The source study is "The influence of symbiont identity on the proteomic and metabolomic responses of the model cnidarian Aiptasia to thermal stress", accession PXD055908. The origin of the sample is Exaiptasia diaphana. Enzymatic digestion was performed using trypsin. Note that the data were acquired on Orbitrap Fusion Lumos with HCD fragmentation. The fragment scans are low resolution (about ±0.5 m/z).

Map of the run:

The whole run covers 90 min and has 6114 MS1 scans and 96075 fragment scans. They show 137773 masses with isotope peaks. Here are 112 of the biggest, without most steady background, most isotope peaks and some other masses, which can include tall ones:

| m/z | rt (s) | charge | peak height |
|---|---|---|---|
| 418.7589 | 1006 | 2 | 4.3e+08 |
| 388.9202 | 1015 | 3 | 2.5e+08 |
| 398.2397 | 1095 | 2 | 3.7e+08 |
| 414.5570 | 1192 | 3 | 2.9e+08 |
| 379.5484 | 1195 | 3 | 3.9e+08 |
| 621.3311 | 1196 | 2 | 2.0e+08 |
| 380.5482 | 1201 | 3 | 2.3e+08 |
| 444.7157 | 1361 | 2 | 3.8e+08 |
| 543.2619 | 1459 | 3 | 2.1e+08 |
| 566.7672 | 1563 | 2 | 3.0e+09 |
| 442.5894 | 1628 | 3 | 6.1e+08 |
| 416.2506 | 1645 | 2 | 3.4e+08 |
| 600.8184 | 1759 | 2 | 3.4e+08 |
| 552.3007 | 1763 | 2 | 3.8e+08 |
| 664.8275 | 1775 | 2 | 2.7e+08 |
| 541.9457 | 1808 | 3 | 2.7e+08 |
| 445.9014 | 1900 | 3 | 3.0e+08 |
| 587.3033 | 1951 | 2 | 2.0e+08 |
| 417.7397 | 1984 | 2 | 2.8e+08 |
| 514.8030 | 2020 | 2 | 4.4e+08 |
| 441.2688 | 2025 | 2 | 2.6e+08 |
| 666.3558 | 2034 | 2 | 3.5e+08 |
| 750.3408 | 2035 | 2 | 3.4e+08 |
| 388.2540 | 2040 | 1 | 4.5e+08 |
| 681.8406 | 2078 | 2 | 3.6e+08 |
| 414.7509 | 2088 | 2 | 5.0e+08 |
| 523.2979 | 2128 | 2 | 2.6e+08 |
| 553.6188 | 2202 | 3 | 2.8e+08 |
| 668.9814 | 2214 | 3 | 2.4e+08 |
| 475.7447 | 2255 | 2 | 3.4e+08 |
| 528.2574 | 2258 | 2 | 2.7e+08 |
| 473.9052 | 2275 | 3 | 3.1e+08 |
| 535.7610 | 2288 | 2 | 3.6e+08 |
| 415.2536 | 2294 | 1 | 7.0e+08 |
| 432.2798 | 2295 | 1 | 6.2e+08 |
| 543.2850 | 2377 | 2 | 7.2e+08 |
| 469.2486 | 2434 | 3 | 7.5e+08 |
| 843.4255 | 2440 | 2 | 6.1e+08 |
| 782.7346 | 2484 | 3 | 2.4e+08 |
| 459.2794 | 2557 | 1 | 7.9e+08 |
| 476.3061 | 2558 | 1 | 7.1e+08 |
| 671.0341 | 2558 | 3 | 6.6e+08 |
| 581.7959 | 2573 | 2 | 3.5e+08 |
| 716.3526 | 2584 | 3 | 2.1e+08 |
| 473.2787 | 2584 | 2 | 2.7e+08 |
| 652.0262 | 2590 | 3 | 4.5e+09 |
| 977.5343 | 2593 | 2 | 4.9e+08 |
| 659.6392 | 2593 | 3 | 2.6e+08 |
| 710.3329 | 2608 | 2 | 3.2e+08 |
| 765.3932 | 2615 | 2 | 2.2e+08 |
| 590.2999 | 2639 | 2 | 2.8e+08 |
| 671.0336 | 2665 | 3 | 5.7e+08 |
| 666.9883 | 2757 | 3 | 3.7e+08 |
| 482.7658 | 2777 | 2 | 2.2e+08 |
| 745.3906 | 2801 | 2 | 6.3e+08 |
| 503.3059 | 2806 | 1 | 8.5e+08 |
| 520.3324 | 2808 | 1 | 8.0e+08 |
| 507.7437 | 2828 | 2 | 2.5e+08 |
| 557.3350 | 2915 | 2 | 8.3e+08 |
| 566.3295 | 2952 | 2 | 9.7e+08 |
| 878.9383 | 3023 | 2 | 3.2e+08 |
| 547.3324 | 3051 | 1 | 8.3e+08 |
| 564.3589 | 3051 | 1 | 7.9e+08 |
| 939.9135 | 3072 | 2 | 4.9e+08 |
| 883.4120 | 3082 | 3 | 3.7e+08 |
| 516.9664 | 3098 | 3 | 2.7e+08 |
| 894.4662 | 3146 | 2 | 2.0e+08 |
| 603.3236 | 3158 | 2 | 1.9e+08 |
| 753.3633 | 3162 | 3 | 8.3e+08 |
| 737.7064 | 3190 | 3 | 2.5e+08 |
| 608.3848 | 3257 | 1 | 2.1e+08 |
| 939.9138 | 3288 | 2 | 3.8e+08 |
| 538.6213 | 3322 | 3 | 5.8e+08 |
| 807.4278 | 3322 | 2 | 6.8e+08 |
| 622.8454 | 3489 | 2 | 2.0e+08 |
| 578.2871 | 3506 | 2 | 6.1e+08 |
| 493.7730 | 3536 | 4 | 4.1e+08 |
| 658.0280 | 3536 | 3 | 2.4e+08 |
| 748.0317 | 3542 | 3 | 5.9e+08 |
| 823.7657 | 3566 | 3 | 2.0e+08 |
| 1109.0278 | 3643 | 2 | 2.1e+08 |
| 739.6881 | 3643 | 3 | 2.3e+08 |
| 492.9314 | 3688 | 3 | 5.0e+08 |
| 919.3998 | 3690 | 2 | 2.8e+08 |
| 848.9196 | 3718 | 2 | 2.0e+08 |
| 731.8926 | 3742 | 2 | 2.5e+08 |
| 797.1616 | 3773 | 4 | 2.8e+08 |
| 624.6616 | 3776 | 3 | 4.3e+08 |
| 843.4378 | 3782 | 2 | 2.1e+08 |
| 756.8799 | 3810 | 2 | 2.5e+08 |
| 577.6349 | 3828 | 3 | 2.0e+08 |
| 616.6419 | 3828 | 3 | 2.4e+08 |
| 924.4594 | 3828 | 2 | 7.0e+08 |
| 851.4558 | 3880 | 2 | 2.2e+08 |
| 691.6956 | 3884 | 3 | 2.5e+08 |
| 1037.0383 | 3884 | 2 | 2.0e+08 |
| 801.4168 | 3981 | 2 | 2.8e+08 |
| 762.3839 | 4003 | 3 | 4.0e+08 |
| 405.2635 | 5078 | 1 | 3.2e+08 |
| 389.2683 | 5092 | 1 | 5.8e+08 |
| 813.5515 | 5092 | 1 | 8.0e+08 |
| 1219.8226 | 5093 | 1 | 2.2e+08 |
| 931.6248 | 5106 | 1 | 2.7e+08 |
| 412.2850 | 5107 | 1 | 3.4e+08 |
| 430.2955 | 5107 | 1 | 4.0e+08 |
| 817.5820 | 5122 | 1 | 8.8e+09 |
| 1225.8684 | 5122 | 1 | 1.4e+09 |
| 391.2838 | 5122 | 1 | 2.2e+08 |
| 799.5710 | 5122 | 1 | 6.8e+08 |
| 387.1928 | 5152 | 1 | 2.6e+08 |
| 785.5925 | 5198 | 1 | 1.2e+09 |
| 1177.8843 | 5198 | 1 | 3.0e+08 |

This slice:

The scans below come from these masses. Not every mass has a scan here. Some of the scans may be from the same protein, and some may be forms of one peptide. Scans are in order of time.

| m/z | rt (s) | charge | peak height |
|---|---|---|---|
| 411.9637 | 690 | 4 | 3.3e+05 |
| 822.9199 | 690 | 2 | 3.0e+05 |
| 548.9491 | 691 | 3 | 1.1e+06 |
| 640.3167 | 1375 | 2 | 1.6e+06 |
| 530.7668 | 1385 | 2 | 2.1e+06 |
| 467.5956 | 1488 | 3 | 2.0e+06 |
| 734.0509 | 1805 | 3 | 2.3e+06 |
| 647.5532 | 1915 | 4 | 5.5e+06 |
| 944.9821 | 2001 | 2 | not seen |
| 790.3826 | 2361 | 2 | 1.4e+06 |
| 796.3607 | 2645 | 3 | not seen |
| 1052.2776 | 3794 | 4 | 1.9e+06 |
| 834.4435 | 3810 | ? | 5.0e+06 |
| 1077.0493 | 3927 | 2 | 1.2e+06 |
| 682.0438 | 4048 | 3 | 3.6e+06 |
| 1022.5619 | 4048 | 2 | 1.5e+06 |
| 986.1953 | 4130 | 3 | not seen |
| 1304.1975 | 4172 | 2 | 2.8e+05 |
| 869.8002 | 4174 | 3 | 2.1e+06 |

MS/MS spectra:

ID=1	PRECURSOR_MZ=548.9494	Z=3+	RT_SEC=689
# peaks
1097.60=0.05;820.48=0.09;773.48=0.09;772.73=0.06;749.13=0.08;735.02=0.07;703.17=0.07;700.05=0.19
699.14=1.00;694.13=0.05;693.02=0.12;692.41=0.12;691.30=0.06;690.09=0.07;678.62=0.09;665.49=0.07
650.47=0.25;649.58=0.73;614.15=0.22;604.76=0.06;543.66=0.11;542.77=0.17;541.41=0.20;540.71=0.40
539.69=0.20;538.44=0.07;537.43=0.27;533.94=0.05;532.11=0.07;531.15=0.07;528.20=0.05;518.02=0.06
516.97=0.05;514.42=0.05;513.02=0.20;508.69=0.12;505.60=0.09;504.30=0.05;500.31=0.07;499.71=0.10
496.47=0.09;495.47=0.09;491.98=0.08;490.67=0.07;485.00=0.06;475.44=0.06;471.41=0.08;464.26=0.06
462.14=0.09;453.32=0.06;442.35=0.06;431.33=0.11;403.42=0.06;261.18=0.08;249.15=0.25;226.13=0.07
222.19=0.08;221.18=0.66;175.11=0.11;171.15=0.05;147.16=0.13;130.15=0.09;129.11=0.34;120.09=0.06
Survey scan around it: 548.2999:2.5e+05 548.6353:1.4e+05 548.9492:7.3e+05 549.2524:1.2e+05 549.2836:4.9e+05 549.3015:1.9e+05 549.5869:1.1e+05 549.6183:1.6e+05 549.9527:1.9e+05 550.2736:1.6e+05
Rank 1: TFVAESSEEKPHKR - firm
Explained peaks:
* 120.09 = F immonium
* 175.11 = y(1)
* 221.18 = a(2)
* 249.15 = b(2)
* 453.32 = y(7)-H2O++
* 462.14 = y(7)++
* 490.67 = b(9)++
* 505.60 = y(8)++
* 537.43 = y(4)
* 538.44 = y(4) iso1
* 614.15 = y(10)++
* 649.58 = y(11)++
* 665.49 = y(5)
* 699.14 = y(12)++
* 772.73 = y(13)++
* 1097.60 = y(9)

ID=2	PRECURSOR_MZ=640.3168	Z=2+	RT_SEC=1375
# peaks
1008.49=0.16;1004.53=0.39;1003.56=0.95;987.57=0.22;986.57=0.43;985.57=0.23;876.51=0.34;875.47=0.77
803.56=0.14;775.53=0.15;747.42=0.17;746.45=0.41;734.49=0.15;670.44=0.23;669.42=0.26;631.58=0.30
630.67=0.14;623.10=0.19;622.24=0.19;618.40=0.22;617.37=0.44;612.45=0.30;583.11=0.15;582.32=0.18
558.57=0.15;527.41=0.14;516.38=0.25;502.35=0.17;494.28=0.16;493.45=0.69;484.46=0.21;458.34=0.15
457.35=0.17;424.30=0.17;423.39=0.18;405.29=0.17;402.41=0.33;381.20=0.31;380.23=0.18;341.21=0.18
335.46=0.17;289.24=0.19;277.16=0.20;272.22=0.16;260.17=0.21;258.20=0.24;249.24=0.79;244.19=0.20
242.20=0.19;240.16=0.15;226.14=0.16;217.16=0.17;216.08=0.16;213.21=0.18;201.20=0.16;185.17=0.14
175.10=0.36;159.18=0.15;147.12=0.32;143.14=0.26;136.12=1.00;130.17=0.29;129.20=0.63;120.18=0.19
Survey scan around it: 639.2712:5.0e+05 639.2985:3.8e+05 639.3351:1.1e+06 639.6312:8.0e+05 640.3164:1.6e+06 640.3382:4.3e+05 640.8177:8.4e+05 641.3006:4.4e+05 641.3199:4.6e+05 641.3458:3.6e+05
Rank 1: YLQEETNINR - firm
Explained peaks:
* 175.10 = y(1)
* 249.24 = a(2)
* 272.22 = y(2)-NH3
* 277.16 = b(2)
* 289.24 = y(2)
* 402.41 = y(3)
* 405.29 = b(3)
* 502.35 = y(8)++
* 516.38 = y(4)
* 617.37 = y(5)
* 618.40 = y(5) iso1
* 631.58 = p-H2O++
* 746.45 = y(6)
* 875.47 = y(7)
* 876.51 = y(7) iso1
* 985.57 = y(8)-H2O
* 1003.56 = y(8)
* 1004.53 = y(8) iso1

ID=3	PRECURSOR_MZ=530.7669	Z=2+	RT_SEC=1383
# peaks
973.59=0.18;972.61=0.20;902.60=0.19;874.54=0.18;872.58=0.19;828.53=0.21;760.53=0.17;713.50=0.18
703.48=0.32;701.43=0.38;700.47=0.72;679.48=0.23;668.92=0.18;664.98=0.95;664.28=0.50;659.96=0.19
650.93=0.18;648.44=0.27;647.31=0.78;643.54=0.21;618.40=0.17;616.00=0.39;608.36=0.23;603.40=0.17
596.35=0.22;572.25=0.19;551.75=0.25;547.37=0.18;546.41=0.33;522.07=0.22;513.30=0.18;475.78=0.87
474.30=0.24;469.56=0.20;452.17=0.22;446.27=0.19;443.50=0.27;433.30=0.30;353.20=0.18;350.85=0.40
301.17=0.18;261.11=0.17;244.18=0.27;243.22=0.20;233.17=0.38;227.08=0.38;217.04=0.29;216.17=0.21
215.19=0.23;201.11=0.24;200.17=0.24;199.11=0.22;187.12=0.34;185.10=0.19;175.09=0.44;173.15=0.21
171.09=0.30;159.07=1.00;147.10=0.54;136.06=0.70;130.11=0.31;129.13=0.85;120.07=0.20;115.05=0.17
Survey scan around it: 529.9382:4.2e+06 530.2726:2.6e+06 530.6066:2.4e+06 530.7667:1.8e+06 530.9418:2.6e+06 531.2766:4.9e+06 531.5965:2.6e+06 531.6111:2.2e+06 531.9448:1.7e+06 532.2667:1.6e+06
Rank 1: ADNLTLEER - good
Explained peaks:
* 159.07 = a(2)
* 175.09 = y(1)
* 187.12 = b(2)
* 301.17 = b(3)
* 433.30 = y(3)
* 522.07 = p-H2O++
* 546.41 = y(4)
* 647.31 = y(5)
* 648.44 = y(5) iso1
* 760.53 = y(6)
* 874.54 = y(7)

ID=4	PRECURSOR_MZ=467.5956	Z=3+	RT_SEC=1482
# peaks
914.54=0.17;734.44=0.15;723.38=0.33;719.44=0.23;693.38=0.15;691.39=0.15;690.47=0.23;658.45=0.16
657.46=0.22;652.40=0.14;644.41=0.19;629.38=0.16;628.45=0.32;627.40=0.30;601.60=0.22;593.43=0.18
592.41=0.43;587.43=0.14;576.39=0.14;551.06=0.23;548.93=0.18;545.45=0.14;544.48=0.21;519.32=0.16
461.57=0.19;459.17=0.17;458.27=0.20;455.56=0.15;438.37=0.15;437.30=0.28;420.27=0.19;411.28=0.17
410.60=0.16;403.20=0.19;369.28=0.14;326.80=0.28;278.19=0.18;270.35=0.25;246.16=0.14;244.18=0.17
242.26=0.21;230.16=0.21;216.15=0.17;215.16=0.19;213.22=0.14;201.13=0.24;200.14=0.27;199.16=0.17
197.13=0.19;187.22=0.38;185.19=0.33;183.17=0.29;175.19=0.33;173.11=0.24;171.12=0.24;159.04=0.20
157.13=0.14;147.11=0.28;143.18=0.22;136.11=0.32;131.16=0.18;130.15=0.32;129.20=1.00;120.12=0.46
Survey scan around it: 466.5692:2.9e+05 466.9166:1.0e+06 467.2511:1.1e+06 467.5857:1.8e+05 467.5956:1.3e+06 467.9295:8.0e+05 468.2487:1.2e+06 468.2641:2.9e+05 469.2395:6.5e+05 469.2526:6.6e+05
Rank 1: AQTAEDQLGVLKK - firm
Explained peaks:
* 129.20 = y(1)-H2O
* 147.11 = y(1)
* 200.14 = b(2)
* 544.48 = y(5)
* 551.06 = y(10)++
* 601.60 = y(11)++
* 657.46 = y(6)
* 914.54 = b(9)

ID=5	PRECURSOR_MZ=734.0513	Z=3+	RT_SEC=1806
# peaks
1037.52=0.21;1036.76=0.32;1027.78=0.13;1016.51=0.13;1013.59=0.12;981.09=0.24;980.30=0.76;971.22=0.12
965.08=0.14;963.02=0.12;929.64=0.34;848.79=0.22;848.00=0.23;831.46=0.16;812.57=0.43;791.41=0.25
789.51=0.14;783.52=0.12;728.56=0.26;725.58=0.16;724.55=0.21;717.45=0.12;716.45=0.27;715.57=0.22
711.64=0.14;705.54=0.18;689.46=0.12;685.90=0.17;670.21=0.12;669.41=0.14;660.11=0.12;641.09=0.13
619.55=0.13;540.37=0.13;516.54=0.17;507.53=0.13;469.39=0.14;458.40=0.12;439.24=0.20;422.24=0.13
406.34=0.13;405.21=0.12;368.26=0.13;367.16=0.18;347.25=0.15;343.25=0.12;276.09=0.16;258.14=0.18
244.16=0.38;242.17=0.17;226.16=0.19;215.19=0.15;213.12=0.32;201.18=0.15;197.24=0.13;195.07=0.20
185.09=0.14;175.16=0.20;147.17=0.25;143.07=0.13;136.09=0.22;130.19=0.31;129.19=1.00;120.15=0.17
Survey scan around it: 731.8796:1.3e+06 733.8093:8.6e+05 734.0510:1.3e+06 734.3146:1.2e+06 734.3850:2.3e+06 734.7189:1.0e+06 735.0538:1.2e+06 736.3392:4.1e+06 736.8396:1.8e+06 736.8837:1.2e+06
Rank 1: KLTYAPERPQPQPFAEAEK - firm
Explained peaks:
* 120.15 = F immonium
* 129.19 = y(1)-H2O
* 136.09 = Y immonium
* 147.17 = y(1)
* 242.17 = b(2)
* 258.14 = y(2)-H2O
* 276.09 = y(2)
* 343.25 = b(3)
* 347.25 = y(3)
* 705.54 = b(12)++
* 791.41 = y(7)
* 812.57 = y(14)++
* 848.00 = y(15)++
* 929.64 = y(16)++
* 963.02 = b(17)++
* 980.30 = y(17)++
* 1016.51 = y(9)
* 1027.78 = b(18)++ or y(18)-H2O++
* 1036.76 = y(18)++

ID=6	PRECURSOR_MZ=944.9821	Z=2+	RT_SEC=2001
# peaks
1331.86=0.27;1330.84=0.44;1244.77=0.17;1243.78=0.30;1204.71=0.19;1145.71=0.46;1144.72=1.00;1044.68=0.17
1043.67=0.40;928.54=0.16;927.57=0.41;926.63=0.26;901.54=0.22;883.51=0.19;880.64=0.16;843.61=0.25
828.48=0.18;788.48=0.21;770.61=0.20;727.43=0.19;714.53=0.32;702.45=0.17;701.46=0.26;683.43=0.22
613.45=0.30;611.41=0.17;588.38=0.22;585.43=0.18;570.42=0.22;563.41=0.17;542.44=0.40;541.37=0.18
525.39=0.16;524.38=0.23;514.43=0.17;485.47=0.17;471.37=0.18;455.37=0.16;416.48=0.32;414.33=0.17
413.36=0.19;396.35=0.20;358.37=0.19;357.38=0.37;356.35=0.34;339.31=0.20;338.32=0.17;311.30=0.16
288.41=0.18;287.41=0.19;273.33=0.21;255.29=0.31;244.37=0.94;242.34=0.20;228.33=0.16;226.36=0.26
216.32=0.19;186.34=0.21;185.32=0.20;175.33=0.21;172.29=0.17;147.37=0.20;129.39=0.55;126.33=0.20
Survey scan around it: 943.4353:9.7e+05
Rank 1: NGTTGQSVTVTETAGQIPK - firm
Explained peaks:
* 172.29 = b(2)
* 244.37 = y(2)
* 255.29 = b(3)-H2O
* 273.33 = b(3)
* 339.31 = y(3)-H2O
* 356.35 = b(4)-H2O
* 357.38 = y(3)
* 413.36 = b(5)-H2O
* 485.47 = y(4)
* 524.38 = y(5)-H2O
* 541.37 = b(6)-H2O
* 542.44 = y(5)
* 613.45 = y(6)
* 714.53 = y(7)
* 727.43 = b(8)-H2O
* 828.48 = b(9)-H2O
* 843.61 = y(8)
* 926.63 = y(9)-H2O
* 927.57 = b(10)-H2O or y(9)-NH3
* 1043.67 = y(10)
* 1044.68 = y(10) iso1
* 1144.72 = y(11)
* 1145.71 = y(11) iso1
* 1243.78 = y(12)
* 1244.77 = y(12) iso1
* 1330.84 = y(13)
* 1331.86 = y(13) iso1

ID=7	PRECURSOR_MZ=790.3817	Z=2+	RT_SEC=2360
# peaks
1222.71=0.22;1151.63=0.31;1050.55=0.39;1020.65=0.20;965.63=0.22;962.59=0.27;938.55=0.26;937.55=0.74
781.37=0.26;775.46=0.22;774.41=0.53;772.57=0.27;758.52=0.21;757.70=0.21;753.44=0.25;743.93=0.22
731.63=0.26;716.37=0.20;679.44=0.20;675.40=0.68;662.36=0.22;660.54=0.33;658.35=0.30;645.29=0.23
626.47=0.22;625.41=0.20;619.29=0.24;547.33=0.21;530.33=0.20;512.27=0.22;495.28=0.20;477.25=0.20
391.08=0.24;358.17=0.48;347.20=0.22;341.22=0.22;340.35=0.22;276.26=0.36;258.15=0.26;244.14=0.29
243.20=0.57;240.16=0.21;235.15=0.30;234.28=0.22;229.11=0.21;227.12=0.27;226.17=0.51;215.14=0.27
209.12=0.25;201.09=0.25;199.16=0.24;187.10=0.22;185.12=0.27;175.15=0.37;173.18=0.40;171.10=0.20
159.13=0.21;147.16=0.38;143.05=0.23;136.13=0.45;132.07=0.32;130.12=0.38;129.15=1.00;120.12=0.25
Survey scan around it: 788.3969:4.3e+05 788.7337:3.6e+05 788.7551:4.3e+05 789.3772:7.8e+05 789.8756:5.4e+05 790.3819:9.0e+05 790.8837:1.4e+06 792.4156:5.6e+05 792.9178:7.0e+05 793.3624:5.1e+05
Rank 1: NQDATIYVGNLDEK - firm
Explained peaks:
* 129.15 = y(1)-H2O
* 136.13 = Y immonium
* 147.16 = y(1)
* 215.14 = a(2)
* 226.17 = b(2)-NH3
* 243.20 = b(2)
* 258.15 = y(2)-H2O
* 276.26 = y(2)
* 341.22 = b(3)-NH3
* 358.17 = b(3)
* 512.27 = b(5)-H2O
* 530.33 = b(5)
* 625.41 = b(6)-H2O
* 658.35 = y(6)-NH3
* 675.40 = y(6)
* 774.41 = y(7)
* 775.46 = y(7) iso1
* 781.37 = p-H2O++
* 937.55 = y(8)
* 938.55 = y(8) iso1
* 962.59 = b(9)
* 1050.55 = y(9)
* 1151.63 = y(10)
* 1222.71 = y(11)

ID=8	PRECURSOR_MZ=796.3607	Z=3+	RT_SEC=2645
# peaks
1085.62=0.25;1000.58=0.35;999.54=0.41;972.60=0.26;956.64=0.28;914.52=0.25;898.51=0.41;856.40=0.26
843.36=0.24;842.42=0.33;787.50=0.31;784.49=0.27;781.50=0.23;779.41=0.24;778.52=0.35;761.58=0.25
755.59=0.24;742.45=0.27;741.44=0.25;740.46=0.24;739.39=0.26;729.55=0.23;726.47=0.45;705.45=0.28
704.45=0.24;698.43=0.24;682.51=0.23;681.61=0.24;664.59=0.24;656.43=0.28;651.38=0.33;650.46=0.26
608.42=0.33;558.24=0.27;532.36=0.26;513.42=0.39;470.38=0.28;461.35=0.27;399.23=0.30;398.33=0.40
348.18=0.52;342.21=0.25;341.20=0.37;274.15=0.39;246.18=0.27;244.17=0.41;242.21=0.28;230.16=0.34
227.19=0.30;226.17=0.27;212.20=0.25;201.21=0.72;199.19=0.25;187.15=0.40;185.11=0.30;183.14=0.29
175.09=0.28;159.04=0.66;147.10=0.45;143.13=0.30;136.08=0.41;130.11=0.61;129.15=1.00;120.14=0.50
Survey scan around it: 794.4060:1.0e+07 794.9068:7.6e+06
Rank 1: AEFIPEDQADNADQTEVDGPPK selected as M+1 - firm
Explained peaks:
* 120.14 = F immonium
* 129.15 = y(1)-H2O
* 147.10 = y(1)
* 183.14 = b(2)-H2O
* 201.21 = b(2)
* 226.17 = y(2)-H2O
* 244.17 = y(2)
* 341.20 = y(3)
* 348.18 = b(3)
* 398.33 = y(4)
* 461.35 = b(4)
* 513.42 = y(5)
* 558.24 = b(5)
* 651.38 = b(12)++
* 741.44 = y(7)
* 842.42 = y(8)
* 1085.62 = y(10)

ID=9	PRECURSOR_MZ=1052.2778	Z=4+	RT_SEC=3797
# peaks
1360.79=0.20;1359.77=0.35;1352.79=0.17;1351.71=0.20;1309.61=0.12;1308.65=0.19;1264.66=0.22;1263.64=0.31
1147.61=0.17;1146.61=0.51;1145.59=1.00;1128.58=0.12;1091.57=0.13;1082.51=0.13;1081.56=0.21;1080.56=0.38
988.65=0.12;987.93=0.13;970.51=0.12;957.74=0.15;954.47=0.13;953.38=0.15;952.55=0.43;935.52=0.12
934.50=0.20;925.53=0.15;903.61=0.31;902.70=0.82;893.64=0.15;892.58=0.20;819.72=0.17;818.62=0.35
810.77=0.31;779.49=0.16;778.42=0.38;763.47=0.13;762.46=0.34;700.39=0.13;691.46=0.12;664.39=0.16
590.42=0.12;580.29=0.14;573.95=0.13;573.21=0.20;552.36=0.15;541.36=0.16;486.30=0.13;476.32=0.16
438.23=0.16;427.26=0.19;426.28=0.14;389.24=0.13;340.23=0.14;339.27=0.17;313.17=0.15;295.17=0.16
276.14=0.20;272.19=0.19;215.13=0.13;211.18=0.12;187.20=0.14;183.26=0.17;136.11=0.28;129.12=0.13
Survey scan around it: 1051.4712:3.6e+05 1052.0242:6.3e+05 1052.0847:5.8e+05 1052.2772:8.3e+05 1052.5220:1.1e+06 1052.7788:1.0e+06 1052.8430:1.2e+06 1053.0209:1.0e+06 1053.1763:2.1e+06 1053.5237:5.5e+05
Rank 1: LGANAYPFKFELPPGSPSSVTLQPAPGDTGKPC[Carbamidomethyl]GVDYELK selected as M+1 - good
Explained peaks:
* 129.12 = y(1)-H2O
* 136.11 = Y immonium
* 339.27 = b(4)-NH3
* 389.24 = y(3)
* 427.26 = b(5)
* 552.36 = y(4)
* 573.21 = b(6)-NH3
* 590.42 = b(6)
* 778.42 = y(22)+++
* 818.62 = y(15)++
* 902.70 = y(17)++
* 934.50 = a(9)
* 952.55 = y(28)+++
* 1080.56 = y(9)
* 1081.56 = y(9) iso1
* 1091.57 = b(10)-H2O
* 1128.58 = b(22)-H2O++ or b(33)+++
* 1351.71 = b(12)
* 1352.79 = b(12) iso1

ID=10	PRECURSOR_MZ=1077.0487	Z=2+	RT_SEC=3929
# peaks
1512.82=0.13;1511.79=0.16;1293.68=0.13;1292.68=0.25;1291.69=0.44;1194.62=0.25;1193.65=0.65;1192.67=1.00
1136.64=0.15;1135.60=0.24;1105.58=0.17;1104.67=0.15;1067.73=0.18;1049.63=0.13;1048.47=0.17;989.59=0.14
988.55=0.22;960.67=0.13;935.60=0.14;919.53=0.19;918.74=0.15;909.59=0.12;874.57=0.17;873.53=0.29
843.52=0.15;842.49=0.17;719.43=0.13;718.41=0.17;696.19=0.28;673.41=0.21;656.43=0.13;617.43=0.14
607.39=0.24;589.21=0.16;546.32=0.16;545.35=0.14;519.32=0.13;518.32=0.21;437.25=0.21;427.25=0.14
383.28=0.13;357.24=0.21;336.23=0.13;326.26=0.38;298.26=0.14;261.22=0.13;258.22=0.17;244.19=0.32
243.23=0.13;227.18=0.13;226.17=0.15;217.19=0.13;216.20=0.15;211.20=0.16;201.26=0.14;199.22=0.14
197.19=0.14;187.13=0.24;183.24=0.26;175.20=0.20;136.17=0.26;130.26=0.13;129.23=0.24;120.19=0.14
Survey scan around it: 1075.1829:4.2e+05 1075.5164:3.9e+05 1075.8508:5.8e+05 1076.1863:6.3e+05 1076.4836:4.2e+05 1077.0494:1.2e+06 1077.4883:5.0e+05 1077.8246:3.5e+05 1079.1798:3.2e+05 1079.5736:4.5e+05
Rank 1: LTTPLDGYVGFDTVQEQIR selected as M+1 - firm
Explained peaks:
* 120.19 = F immonium
* 136.17 = Y immonium
* 175.20 = y(1)
* 187.13 = a(2)
* 197.19 = b(2)-H2O
* 298.26 = b(3)-H2O
* 545.35 = y(4)
* 656.43 = y(5)-NH3
* 673.41 = y(5)
* 873.53 = y(7)
* 874.57 = y(7) iso1
* 960.67 = b(9) or y(17)-H2O++
* 988.55 = y(8)
* 989.59 = y(8) iso1
* 1067.73 = p-H2O++
* 1135.60 = y(9)
* 1136.64 = y(9) iso1
* 1192.67 = y(10)
* 1193.65 = y(10) iso1
* 1291.69 = y(11)
* 1292.68 = y(11) iso1
* 1511.79 = y(13)
* 1512.82 = y(13) iso1

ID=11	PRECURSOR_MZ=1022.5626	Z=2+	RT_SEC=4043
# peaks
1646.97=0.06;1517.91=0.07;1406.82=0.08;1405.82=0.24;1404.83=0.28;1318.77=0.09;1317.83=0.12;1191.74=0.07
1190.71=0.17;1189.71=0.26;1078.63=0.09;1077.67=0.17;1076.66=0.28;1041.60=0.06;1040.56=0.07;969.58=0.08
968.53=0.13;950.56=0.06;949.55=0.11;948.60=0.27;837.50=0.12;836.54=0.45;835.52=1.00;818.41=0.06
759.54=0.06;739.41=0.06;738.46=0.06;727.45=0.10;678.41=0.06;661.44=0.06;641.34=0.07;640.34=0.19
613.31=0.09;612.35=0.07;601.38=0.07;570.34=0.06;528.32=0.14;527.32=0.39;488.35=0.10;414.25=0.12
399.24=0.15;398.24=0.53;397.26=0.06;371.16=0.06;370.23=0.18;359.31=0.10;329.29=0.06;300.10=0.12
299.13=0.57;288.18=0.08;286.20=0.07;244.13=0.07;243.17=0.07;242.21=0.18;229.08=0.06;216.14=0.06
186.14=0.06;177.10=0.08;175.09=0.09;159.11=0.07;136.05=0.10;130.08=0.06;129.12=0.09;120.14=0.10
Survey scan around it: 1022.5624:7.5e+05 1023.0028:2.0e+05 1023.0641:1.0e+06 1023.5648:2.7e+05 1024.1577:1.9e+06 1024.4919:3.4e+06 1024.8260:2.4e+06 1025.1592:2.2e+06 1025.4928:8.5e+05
Rank 1: [Acetyl]-AQGVEISQLQIPHLEALR - firm
Explained peaks:
* 175.09 = y(1)
* 242.21 = b(2)
* 288.18 = y(2)
* 299.13 = b(3)
* 359.31 = y(3)
* 370.23 = a(4)
* 398.24 = b(4)
* 399.24 = b(4) iso1
* 488.35 = y(4)
* 527.32 = b(5)
* 528.32 = b(5) iso1
* 601.38 = y(5)
* 612.35 = a(6)
* 640.34 = b(6)
* 641.34 = b(6) iso1
* 727.45 = b(7)
* 738.46 = y(6)
* 759.54 = y(13)++
* 818.41 = y(7)-NH3
* 835.52 = y(7)
* 836.54 = y(7) iso1
* 948.60 = y(8)
* 949.55 = y(8) iso1
* 968.53 = b(9)
* 969.58 = b(9) iso1
* 1076.66 = y(9)
* 1077.67 = y(9) iso1
* 1189.71 = y(10)
* 1190.71 = y(10) iso1
* 1317.83 = y(11)
* 1318.77 = y(11) iso1
* 1404.83 = y(12)
* 1405.82 = y(12) iso1
* 1517.91 = y(13)
* 1646.97 = y(14)

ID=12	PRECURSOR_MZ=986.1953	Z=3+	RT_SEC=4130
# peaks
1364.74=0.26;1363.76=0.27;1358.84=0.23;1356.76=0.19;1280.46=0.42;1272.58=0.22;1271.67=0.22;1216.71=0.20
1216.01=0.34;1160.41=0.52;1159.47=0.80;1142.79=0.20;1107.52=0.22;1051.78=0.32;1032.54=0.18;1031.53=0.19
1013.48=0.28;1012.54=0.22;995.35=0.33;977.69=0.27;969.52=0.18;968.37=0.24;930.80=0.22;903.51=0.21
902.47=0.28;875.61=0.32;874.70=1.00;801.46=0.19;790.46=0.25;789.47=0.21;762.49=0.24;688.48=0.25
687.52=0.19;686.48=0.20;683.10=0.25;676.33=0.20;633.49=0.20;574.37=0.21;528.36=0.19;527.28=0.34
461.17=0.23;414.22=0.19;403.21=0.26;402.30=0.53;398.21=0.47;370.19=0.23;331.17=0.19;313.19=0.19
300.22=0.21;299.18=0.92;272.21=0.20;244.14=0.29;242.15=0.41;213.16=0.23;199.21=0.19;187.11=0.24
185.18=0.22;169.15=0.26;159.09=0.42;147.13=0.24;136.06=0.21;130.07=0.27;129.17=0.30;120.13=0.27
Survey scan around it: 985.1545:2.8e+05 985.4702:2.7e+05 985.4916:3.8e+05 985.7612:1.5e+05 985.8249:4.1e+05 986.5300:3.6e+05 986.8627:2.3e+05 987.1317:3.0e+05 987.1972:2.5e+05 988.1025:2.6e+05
Compared with scan 11, the neutral mass is about 912.45 Da heavier. Recurring here: that scan's b(2), b(3), b(4) and b(5). Moved by the same mass, divided by the ion's charge: that scan's y(3) to 1271.67 (y(11) here), y(13)++ to 1216.01 (y(21)++ here).
Rank 1: [Acetyl]-AQGVEISQLQIPHLEALRGQLEEEVK - firm
Explained peaks:
* 129.17 = y(1)-H2O
* 147.13 = y(1)
* 242.15 = b(2)
* 299.18 = b(3)
* 370.19 = a(4)
* 398.21 = b(4)
* 527.28 = b(5)
* 633.49 = y(5)
* 676.33 = b(18)+++
* 874.70 = y(15)++
* 995.35 = y(17)++
* 1013.48 = b(18)++
* 1051.78 = y(18)++
* 1159.47 = y(20)++
* 1216.01 = y(21)++
* 1271.67 = y(11)
* 1272.58 = y(11) iso1
* 1280.46 = y(22)++

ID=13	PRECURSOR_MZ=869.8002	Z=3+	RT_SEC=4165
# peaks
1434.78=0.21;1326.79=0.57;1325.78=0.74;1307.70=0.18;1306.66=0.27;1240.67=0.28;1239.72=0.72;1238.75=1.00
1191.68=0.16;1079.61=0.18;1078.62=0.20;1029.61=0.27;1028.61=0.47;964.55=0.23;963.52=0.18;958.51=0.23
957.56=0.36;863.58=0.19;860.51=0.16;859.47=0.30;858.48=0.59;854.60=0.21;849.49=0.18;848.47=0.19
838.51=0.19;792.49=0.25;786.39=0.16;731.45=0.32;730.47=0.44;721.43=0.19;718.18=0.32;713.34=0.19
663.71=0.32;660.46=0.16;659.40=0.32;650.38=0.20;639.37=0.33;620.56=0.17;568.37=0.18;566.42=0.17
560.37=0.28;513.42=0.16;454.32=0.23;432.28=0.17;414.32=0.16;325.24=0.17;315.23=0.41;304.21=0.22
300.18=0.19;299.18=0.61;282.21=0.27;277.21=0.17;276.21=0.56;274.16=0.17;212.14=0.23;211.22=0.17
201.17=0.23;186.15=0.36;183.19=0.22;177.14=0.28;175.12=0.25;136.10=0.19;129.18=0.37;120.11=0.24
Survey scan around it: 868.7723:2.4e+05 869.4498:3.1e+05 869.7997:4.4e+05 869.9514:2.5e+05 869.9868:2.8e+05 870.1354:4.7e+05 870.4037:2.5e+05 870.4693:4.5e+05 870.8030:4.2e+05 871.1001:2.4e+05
Rank 1: NAILTAFPNLENAPIAVQAVQQER - firm
Explained peaks:
* 120.11 = F immonium
* 175.12 = y(1)
* 186.15 = b(2)
* 282.21 = b(3)-NH3
* 299.18 = b(3)
* 304.21 = y(2)
* 414.32 = y(3)-H2O
* 432.28 = y(3)
* 513.42 = b(5)
* 560.37 = y(4)
* 566.42 = b(6)-H2O
* 659.40 = y(5)
* 660.46 = y(5) iso1
* 730.47 = y(6)
* 858.48 = y(7)
* 859.47 = y(7) iso1
* 957.56 = y(8)
* 958.51 = y(8) iso1
* 1028.61 = y(9)
* 1029.61 = y(9) iso1
* 1238.75 = y(11)
* 1239.72 = y(11) iso1

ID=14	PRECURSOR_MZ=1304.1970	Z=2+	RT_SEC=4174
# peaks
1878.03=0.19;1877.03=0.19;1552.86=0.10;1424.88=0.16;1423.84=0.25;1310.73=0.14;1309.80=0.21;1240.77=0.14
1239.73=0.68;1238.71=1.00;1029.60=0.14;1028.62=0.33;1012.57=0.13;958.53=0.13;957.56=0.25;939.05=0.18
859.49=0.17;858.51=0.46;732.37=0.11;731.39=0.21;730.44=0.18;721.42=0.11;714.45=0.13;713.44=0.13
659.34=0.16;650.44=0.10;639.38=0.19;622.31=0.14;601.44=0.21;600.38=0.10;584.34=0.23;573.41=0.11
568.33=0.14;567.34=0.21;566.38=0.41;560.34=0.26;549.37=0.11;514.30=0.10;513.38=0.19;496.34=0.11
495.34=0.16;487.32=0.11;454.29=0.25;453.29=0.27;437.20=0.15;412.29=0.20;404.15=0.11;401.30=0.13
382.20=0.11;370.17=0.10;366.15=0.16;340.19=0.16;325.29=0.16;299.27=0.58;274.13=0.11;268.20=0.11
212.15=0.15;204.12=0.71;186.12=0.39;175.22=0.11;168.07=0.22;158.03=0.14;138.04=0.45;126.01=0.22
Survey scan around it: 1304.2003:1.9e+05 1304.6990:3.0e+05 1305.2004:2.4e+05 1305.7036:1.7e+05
Same neutral mass as scan 13, at another charge and at about the same time. Recurring here: scan 13's y(1), y(4), y(5), y(6), y(7), y(8), y(9) and y(11).
Rank 1: NAILTAFPNLENAPIAVQAVQQER - firm
Explained peaks:
* 158.03 = a(2) or y(1)-NH3
* 168.07 = b(2)-H2O
* 175.22 = y(1)
* 186.12 = b(2)
* 299.27 = b(3)
* 412.29 = b(4)
* 495.34 = b(5)-H2O
* 513.38 = b(5)
* 560.34 = y(4)
* 566.38 = b(6)-H2O
* 584.34 = b(6)
* 659.34 = y(5)
* 713.44 = b(7)-H2O or y(6)-NH3
* 714.45 = b(7)-NH3
* 730.44 = y(6)
* 731.39 = b(7)
* 732.37 = b(7) iso1
* 858.51 = y(7)
* 859.49 = y(7) iso1
* 939.05 = y(17)++
* 957.56 = y(8)
* 958.53 = y(8) iso1
* 1012.57 = y(18)++
* 1028.62 = y(9)
* 1029.60 = y(9) iso1
* 1238.71 = y(11)
* 1239.73 = y(11) iso1
* 1309.80 = y(12)
* 1310.73 = y(12) iso1
* 1423.84 = y(13)
* 1424.88 = y(13) iso1
* 1552.86 = y(14)
* 1877.03 = y(17)

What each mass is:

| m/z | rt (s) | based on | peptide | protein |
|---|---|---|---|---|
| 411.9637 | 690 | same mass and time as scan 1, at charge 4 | TFVAESSEEKPHKR | Arrestin C-terminal-like domain-containing protein (A0A913XT35) |
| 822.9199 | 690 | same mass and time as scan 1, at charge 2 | TFVAESSEEKPHKR | Arrestin C-terminal-like domain-containing protein (A0A913XT35) |
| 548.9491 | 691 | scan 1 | TFVAESSEEKPHKR | Arrestin C-terminal-like domain-containing protein (A0A913XT35) |
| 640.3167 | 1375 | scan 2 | YLQEETNINR | Septin (A0A913Y2N6) |
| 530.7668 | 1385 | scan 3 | ADNLTLEER | Septin (A0A913Y2N6) |
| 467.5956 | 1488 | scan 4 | AQTAEDQLGVLKK | arginine--tRNA ligase (A0A913Y2B7) |
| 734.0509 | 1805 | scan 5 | KLTYAPERPQPQPFAEAEK | Arrestin C-terminal-like domain-containing protein (A0A913XT35) |
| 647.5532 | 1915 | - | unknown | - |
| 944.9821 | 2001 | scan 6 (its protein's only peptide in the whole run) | NGTTGQSVTVTETAGQIPK | Copper transport protein (A0A913WQ52) (rests on one peptide) |
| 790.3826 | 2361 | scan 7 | NQDATIYVGNLDEK | Splicing factor 3B subunit 4 (A0A913X8A4) |
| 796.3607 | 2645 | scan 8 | AEFIPEDQADNADQTEVDGPPK selected as M+1 | glutamate carboxypeptidase II (A0A913WVY8) |
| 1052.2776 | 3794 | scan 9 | LGANAYPFKFELPPGSPSSVTLQPAPGDTGKPC[Carbamidomethyl]GVDYELK selected as M+1 | Arrestin C-terminal-like domain-containing protein (A0A913XT35) |
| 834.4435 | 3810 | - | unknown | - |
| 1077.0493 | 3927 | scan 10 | LTTPLDGYVGFDTVQEQIR selected as M+1 | Septin (A0A913Y2N6) |
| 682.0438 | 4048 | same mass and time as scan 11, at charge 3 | [Acetyl]-AQGVEISQLQIPHLEALR | Prefoldin subunit 5 (A0A913XL00) |
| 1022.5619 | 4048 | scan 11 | [Acetyl]-AQGVEISQLQIPHLEALR | Prefoldin subunit 5 (A0A913XL00) |
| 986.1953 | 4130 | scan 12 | [Acetyl]-AQGVEISQLQIPHLEALRGQLEEEVK | Prefoldin subunit 5 (A0A913XL00) |
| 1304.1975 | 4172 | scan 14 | NAILTAFPNLENAPIAVQAVQQER | arginine--tRNA ligase (A0A913Y2B7) |
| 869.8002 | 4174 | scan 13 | NAILTAFPNLENAPIAVQAVQQER | arginine--tRNA ligase (A0A913Y2B7) |

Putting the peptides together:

- Scans 1, 5 and 9: 3 peptides of Arrestin C-terminal-like domain-containing protein (A0A913XT35). These scans cover residues 122-175 and 184-202 of its 437 residues.
- Scans 2, 3 and 10: 3 peptides of Septin (A0A913Y2N6). These scans cover residues 91-109, 207-216 and 263-271 of its 404 residues.
- Scans 4, 13 and 14: 2 peptides of arginine--tRNA ligase (A0A913Y2B7). These scans cover residues 69-81 and 151-174 of its 632 residues.
- Scans 11 and 12: 2 peptides of Prefoldin subunit 5 (A0A913XL00). These scans cover residues 2-27 of its 153 residues.